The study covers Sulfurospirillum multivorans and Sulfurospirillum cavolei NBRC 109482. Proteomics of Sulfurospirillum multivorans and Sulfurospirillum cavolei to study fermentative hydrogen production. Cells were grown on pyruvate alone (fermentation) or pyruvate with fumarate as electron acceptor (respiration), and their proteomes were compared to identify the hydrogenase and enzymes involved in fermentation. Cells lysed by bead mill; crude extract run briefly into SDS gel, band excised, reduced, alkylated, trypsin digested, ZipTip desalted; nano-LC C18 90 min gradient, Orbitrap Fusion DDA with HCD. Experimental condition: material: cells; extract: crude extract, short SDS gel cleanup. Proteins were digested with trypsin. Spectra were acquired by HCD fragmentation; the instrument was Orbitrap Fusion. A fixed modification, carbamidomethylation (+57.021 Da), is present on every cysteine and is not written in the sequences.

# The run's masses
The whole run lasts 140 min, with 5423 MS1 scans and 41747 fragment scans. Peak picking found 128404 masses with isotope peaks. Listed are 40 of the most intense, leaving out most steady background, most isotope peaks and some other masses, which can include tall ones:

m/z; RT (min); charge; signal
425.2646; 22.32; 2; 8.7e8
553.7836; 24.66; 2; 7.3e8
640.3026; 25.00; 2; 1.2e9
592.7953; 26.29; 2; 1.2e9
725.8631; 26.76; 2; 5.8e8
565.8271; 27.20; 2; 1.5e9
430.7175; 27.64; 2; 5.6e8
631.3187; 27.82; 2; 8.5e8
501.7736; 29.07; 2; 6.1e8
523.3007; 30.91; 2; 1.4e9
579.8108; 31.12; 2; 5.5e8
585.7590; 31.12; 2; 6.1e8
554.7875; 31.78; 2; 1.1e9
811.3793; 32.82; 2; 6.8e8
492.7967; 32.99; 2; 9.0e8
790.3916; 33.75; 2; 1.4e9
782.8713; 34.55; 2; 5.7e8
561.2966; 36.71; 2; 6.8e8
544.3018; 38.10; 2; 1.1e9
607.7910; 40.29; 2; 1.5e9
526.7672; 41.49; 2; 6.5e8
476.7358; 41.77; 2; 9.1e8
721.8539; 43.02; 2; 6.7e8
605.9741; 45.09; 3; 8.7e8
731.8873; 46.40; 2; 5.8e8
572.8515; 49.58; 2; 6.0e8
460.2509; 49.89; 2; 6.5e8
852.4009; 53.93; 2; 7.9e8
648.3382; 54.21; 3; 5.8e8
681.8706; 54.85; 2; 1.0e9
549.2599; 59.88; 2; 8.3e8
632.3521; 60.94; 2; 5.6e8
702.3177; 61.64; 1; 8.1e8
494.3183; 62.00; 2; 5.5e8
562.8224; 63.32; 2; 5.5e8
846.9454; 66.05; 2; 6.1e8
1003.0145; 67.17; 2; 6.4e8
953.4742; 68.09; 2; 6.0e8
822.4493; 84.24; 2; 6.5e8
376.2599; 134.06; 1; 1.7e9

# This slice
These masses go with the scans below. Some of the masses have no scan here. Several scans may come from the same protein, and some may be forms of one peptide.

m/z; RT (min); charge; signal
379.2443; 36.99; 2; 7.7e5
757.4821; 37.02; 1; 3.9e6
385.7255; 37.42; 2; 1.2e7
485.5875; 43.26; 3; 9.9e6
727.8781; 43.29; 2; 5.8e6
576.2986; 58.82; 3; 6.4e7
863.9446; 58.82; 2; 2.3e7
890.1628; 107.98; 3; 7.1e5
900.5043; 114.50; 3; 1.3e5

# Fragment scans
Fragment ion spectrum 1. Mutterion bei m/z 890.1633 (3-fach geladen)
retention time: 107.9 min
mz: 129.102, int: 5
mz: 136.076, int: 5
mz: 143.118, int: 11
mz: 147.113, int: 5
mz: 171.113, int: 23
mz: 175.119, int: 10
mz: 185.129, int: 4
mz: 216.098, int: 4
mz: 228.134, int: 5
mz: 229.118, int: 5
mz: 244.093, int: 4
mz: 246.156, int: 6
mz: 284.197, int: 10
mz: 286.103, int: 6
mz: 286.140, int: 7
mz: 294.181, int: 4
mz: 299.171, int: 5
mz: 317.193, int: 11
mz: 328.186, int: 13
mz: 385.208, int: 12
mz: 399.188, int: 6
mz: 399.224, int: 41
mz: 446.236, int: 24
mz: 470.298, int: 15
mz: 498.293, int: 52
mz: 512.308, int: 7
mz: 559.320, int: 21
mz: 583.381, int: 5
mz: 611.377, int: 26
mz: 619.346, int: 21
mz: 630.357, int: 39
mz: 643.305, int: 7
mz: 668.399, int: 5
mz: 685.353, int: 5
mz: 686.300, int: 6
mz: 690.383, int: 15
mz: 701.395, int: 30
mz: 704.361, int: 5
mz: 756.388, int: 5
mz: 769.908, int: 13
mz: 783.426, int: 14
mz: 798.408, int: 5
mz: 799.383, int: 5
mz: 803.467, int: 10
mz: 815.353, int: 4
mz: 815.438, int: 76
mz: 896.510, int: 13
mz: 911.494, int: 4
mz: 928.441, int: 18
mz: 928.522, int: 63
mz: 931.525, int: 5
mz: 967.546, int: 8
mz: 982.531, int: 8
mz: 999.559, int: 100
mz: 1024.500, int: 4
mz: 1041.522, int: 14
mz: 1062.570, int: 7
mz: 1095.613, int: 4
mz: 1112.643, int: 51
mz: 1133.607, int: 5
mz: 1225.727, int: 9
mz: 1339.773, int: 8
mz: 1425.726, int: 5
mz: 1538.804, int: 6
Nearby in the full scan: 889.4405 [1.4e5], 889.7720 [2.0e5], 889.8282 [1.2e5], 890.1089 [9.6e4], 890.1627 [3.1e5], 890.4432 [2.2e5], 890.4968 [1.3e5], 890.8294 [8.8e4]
Fragment matches: internal IG-CO = 143.118, internal IG = 171.113, y(1) = 175.119, internal IA = 185.129, internal TN = 216.098, internal NL = 228.134, internal LD = 229.118, internal DQ = 244.093, y(2) = 246.156, internal IGD = 286.140, internal ALN = 299.171, y(3) = 317.193, internal VLD = 328.186, internal DVIG = 385.208, internal IGDI = 399.224, y(4) = 446.236, y(5) = 559.320, y(6) = 630.357, y(7) = 701.395, y(8)-NH3 = 798.408, y(8) = 815.438, y(9)-NH3 = 911.494, y(9) = 928.522, y(10)-NH3 = 982.531, y(10) = 999.559, y(11)-NH3 = 1095.613, y(11) = 1112.643, y(12) = 1225.727, y(13) = 1339.773
Possible sequences:
- SVLDVIGDIADQTNLLALNAAIEAAR via the M+2 peak, probability 0.85

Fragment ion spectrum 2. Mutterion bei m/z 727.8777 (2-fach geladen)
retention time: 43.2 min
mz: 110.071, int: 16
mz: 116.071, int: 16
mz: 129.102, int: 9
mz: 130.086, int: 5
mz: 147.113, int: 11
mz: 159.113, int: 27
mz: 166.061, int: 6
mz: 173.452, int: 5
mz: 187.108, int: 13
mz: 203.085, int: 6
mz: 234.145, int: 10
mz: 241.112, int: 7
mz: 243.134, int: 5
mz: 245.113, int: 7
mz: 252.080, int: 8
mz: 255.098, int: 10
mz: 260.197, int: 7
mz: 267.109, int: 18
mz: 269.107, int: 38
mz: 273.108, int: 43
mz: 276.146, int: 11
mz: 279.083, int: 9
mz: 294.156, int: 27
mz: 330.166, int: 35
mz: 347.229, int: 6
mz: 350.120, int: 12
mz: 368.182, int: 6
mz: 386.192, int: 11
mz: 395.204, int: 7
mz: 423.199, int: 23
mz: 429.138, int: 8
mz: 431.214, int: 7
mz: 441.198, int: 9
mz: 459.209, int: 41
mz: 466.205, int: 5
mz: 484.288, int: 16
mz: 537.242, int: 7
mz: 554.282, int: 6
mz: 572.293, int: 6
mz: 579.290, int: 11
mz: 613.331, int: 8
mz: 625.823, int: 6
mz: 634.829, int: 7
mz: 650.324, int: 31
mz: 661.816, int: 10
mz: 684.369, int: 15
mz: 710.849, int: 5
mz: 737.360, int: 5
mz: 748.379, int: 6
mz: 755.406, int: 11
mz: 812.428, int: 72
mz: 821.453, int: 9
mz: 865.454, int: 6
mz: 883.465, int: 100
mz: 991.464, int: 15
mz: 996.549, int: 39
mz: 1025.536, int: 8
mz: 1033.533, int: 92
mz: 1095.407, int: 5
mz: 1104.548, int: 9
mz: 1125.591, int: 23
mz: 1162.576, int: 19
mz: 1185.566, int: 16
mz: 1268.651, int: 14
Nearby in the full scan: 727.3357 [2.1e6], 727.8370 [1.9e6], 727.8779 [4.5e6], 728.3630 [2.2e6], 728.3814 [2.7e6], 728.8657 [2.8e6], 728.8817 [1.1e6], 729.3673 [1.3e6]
Fragment matches: imm H = 110.071, y(1)-H2O = 129.102, y(1)-NH3 = 130.086, y(1) = 147.113, a(2) = 159.113, b(2) = 187.108, y(2) = 234.145, y(3) = 347.229, y(4) = 484.288, y(5) = 613.331, y(12)-H2O^2+ = 625.823, y(12)^2+ = 634.829, y(6) = 684.369, y(7) = 755.406, y(12) = 1268.651
Possible sequences:
- SVEEIAAAAEHLSK, probability 0.99
Further peaks fit a co-eluting peptide: GVHEPDIFIESGR (2+), giving b(3) = 294.156, b(4) = 423.199, y(7) = 821.453, y(9) = 1033.533, y(10) = 1162.576

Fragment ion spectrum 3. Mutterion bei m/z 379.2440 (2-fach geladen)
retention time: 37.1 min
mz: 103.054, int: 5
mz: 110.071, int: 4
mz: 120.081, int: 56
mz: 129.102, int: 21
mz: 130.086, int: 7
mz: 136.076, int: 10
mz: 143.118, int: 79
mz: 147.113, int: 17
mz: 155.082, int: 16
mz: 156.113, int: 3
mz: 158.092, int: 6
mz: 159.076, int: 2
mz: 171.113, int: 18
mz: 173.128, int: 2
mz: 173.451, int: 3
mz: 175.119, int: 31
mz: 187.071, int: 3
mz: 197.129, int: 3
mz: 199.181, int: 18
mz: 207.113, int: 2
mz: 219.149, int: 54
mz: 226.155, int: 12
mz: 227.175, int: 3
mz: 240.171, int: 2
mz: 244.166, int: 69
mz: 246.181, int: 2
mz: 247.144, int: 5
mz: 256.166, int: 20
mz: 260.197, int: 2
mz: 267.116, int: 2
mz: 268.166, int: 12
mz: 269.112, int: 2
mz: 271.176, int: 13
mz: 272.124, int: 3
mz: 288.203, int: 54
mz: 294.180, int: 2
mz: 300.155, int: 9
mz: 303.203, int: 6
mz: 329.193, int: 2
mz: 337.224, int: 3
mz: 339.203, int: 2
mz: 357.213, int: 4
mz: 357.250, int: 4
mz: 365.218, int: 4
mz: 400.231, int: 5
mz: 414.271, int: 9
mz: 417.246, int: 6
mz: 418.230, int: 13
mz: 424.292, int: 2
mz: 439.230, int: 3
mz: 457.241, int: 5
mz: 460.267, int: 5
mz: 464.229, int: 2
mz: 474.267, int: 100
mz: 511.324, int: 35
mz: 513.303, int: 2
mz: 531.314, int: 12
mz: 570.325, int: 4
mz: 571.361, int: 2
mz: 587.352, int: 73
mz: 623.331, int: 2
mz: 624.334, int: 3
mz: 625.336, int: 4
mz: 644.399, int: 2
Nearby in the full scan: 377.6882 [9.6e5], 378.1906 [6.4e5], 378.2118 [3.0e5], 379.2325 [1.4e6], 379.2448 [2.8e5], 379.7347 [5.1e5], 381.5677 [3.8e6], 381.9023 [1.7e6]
Fragment matches: y(1)-H2O = 129.102, y(1)-NH3 = 130.086, y(1) = 147.113, a(2) = 199.181, b(2) = 227.175, y(4) = 418.230, y(5)-H2O = 513.303, y(5) = 531.314, y(6) = 644.399
Possible sequences:
- ILIAEAK, probability 0.90

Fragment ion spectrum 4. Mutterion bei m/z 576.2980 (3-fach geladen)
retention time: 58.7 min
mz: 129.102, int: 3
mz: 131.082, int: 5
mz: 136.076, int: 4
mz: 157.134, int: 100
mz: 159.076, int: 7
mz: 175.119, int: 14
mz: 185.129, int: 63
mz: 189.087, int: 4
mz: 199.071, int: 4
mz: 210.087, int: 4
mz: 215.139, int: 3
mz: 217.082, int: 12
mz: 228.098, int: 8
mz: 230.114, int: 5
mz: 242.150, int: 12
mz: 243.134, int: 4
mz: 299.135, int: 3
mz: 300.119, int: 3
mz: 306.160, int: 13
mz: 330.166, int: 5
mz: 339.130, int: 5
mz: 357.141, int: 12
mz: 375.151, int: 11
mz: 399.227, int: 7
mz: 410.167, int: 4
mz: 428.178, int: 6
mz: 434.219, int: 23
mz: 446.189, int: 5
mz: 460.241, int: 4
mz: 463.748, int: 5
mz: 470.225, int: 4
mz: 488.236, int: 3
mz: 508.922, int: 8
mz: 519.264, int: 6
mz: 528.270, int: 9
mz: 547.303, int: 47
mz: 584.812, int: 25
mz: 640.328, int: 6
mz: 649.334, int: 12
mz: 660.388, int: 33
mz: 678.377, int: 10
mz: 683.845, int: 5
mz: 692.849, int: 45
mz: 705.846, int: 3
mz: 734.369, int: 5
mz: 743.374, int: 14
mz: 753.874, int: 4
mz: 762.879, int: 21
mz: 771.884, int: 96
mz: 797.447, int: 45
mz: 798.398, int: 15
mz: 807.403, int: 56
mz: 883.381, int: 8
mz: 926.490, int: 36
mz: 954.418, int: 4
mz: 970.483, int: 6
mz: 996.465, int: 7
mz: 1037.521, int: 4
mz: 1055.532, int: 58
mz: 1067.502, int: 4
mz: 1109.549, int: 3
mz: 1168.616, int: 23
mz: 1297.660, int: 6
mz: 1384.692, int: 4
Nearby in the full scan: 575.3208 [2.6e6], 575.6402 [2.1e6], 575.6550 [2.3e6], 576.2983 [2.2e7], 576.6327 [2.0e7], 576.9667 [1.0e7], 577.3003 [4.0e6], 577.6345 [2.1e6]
Fragment matches: internal GT-CO = 131.082, a(2) = 157.134, internal GT = 159.076, y(1) = 175.119, b(2) = 185.129, internal TS = 189.087, internal SE-H2O = 199.071, internal EI-CO = 215.139, internal SE = 217.082, internal AGT = 230.114, b(3) = 242.150, internal EI = 243.134, y(2) = 306.160, internal SEI = 330.166, internal GTSE = 375.151, y(6)^2+ = 399.227, y(3) = 434.219, y(7)^2+ = 463.748, y(8)-H2O^2+ = 519.264, y(8)^2+ = 528.270, y(4) = 547.303, y(9)^2+ = 584.812, y(10)-H2O^2+ = 640.328, y(10)^2+ = 649.334, y(5) = 660.388, y(11)-H2O^2+ = 683.845, y(11)^2+ = 692.849, y(12)-H2O^2+ = 734.369, y(12)^2+ = 743.374, y(13)-H2O^2+ = 762.879, y(13)^2+ = 771.884, y(6) = 797.447, y(14)-H2O^2+ = 798.398, y(14)^2+ = 807.403, y(7) = 926.490, y(8)-H2O = 1037.521, y(8) = 1055.532, b(10) = 1067.502, y(9) = 1168.616, y(10) = 1297.660, y(11) = 1384.692
Possible sequences:
- LAGTSEIEEHILQMR, probability 0.99

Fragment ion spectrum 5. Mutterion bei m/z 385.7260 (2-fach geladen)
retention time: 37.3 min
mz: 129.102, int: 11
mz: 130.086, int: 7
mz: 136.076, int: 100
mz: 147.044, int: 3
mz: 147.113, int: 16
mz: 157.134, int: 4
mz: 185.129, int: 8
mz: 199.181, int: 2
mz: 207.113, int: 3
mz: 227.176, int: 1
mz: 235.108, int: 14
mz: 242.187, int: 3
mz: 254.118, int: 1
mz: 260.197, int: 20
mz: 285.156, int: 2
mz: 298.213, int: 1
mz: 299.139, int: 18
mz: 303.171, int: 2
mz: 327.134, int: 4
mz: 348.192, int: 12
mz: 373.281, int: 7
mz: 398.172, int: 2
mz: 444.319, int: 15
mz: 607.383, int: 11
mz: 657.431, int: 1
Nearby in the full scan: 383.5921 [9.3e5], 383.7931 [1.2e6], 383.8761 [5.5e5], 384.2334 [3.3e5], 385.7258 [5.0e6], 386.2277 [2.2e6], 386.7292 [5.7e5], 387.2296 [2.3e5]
Fragment matches: y(1)-H2O = 129.102, y(1)-NH3 = 130.086, y(1) = 147.113, y(2)-H2O = 242.187, y(2) = 260.197, y(3) = 373.281, b(4) = 398.172
Possible sequences:
- DGQPLLK, probability 0.60

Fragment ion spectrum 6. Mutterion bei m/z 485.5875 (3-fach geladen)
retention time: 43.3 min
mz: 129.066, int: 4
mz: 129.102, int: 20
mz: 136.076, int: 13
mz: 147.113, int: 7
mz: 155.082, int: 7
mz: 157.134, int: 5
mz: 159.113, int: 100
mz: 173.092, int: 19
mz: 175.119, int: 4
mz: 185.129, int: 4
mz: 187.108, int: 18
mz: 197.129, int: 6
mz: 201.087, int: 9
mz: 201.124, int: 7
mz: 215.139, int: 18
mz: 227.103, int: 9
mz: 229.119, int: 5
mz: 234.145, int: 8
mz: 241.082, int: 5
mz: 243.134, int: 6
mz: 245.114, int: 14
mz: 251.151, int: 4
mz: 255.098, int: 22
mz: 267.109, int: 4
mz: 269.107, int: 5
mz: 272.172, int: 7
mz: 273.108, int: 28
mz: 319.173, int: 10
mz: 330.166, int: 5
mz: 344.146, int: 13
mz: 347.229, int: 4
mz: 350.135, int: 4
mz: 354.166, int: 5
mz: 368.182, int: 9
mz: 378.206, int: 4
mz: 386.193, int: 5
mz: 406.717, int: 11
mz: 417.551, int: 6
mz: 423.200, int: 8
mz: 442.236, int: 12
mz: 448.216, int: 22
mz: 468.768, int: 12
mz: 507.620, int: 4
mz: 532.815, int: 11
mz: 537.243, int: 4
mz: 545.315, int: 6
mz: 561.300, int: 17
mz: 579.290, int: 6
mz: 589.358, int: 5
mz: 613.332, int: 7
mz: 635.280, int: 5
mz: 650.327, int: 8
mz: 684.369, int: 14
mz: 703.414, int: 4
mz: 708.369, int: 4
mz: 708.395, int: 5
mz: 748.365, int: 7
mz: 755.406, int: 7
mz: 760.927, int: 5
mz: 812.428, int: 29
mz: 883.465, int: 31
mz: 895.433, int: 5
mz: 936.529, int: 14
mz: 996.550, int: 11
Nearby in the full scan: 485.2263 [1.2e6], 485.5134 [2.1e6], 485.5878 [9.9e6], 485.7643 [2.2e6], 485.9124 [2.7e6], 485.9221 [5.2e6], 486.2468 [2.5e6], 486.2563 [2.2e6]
Same neutral mass as scan 2, in a different charge state and at about the same time. Recurring here: that scan's b(2), y(1), y(2), y(3), y(5), y(6) and y(7).
Fragment matches: y(1)-H2O = 129.102, y(1) = 147.113, a(2) = 159.113, b(2) = 187.108, y(2) = 234.145, y(3) = 347.229, y(7)^2+ = 378.206, y(11)-H2O^2+ = 561.300, y(5) = 613.332, y(6) = 684.369, y(7) = 755.406
Possible sequences:
- SVEEIAAAAEHLSK, probability 0.99
Further peaks fit a co-eluting peptide: GVHEPDIFIESGR (3+), giving y(1) = 175.119, y(3) = 319.173, b(4) = 423.200, y(4) = 448.216, b(6) = 635.280, y(6) = 708.369, b(7) = 748.365, b(8) = 895.433

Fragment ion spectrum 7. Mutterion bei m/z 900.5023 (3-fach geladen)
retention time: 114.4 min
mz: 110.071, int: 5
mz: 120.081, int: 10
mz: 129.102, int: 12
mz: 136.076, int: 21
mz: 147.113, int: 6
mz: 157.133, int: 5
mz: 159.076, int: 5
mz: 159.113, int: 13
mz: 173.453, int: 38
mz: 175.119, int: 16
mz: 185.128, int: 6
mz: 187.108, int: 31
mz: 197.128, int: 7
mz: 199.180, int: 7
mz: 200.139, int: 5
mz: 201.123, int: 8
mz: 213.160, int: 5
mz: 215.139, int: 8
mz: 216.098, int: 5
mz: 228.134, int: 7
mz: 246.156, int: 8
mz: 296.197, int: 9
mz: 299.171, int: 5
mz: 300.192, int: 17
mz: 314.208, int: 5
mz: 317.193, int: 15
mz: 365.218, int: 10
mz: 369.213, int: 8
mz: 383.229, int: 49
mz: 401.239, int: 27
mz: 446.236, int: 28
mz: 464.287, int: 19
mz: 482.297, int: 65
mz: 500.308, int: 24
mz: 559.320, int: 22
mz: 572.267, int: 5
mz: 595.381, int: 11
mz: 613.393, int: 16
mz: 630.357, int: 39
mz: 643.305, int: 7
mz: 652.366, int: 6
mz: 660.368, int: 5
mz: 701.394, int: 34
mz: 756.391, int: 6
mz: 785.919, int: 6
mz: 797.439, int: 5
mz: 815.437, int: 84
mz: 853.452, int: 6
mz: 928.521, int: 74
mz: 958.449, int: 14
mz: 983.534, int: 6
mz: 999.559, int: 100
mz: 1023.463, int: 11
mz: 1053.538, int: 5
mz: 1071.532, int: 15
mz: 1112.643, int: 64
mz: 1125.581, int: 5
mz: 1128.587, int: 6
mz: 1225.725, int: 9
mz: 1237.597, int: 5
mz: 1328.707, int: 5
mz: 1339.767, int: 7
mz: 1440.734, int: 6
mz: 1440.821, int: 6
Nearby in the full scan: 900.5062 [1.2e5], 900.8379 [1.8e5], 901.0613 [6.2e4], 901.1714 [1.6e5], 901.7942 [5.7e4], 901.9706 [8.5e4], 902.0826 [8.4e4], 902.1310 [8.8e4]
Fragment matches: internal IA-CO = 157.133, y(1) = 175.119, internal IA = 185.128, internal LT-H2O = 197.128, internal NL-CO = 200.139, b(2) = 201.123, internal VI = 213.160, internal LT = 215.139, internal TN = 216.098, internal NL = 228.134, y(2) = 246.156, b(3)-H2O = 296.197, internal ALN = 299.171, internal VIS = 300.192, b(3) = 314.208, y(3) = 317.193, internal TVIS = 401.239, y(4) = 446.236, y(5) = 559.320, y(6) = 630.357, y(7) = 701.394, y(8) = 815.437, y(9) = 928.521, y(10) = 999.559, y(11) = 1112.643, y(12) = 1225.725, y(13) = 1339.767, y(14) = 1440.821
Possible sequences:
- SILTVISDIADQTNLLALNAAIEAAR via the M+3 peak, probability 0.98

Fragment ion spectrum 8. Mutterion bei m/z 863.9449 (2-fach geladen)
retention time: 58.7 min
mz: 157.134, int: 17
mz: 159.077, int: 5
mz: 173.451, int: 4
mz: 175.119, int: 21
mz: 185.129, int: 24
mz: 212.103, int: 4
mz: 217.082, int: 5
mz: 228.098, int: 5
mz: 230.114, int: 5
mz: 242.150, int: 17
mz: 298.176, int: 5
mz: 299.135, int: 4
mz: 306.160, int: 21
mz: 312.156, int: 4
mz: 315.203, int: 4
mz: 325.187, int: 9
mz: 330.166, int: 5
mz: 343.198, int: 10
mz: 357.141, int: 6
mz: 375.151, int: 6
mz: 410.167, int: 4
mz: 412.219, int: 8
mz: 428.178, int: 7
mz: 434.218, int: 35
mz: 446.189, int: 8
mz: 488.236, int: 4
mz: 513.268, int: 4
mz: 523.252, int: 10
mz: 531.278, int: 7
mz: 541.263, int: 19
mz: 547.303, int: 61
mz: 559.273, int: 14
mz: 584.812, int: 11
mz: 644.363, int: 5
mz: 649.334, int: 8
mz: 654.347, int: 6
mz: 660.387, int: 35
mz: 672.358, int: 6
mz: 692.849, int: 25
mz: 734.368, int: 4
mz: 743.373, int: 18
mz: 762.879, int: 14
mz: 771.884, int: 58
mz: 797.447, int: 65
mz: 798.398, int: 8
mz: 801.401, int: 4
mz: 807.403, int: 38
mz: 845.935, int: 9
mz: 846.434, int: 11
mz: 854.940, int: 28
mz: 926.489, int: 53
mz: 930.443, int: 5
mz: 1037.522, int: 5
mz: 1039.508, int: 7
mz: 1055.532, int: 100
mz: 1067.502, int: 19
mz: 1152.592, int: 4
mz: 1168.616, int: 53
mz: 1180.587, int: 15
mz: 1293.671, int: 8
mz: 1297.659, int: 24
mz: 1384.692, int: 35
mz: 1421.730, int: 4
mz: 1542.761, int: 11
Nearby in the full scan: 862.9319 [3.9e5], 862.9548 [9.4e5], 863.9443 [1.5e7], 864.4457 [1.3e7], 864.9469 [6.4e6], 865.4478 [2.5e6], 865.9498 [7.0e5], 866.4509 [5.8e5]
The same neutral mass as scan 4, at another charge and at about the same time. Shared peaks include scan 4's y(9)^2+, y(10), y(10)^2+, y(11), y(11)^2+, y(12)^2+, y(13)^2+ and y(14)^2+.
Fragment matches: a(2) = 157.134, internal GT = 159.077, y(1) = 175.119, b(2) = 185.129, internal AGT-H2O = 212.103, internal SE = 217.082, internal AGT = 230.114, b(3) = 242.150, y(2) = 306.160, internal SEI-H2O = 312.156, a(4) = 315.203, b(4)-H2O = 325.187, internal SEI = 330.166, b(4) = 343.198, internal GTSE = 375.151, b(5)-H2O = 412.219, y(3) = 434.218, a(6) = 531.278, b(6)-H2O = 541.263, y(4) = 547.303, b(6) = 559.273, y(9)^2+ = 584.812, a(7) = 644.363, y(10)^2+ = 649.334, b(7)-H2O = 654.347, y(5) = 660.387, b(7) = 672.358, y(11)^2+ = 692.849, y(12)-H2O^2+ = 734.368, y(12)^2+ = 743.373, y(13)-H2O^2+ = 762.879, y(13)^2+ = 771.884, y(6) = 797.447, y(14)-H2O^2+ = 798.398, b(8) = 801.401, y(14)^2+ = 807.403, parent-H2O^2+ = 854.940, y(7) = 926.489, b(9) = 930.443, y(8)-H2O = 1037.522, a(10) = 1039.508, y(8) = 1055.532, b(10) = 1067.502, a(11) = 1152.592, y(9) = 1168.616, b(11) = 1180.587, b(12) = 1293.671, y(10) = 1297.659, y(11) = 1384.692, b(13) = 1421.730, y(13) = 1542.761
Possible sequences:
- LAGTSEIEEHILQMR, probability 0.99

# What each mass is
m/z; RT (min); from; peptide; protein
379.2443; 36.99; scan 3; ILIAEAK; a variant or close relative of Methyl-accepting chemotaxis protein (A0AA86DXJ5)
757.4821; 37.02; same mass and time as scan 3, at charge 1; ILIAEAK; a variant or close relative of Methyl-accepting chemotaxis protein (A0AA86DXJ5)
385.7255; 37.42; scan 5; DGQPLLK (uncertain); a variant or close relative of Methyl-accepting chemotaxis protein (A0AA86DXJ5), if the peptide is right
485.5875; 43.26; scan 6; SVEEIAAAAEHLSK; a variant or close relative of Methyl-accepting chemotaxis protein (A0AA86DXJ5)
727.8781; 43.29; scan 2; SVEEIAAAAEHLSK; a variant or close relative of Methyl-accepting chemotaxis protein (A0AA86DXJ5)
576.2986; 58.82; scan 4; LAGTSEIEEHILQMR; Methyl-accepting chemotaxis protein (A0AA86DXJ5)
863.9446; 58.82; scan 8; LAGTSEIEEHILQMR; Methyl-accepting chemotaxis protein (A0AA86DXJ5)
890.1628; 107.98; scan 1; SVLDVIGDIADQTNLLALNAAIEAAR via the M+2 peak; a variant or close relative of Methyl-accepting chemotaxis protein (A0AA86DXJ5)
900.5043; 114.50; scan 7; SILTVISDIADQTNLLALNAAIEAAR via the M+3 peak; a variant or close relative of Methyl-accepting chemotaxis protein (A0AA86DXJ5)

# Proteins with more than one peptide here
- Scans 1, 2, 3, 4, 6, 7 and 8: 5 peptides of Methyl-accepting chemotaxis protein (SMUL_0810, A0AA86DXJ5) or of its close relatives. Scan 5 may belong here too.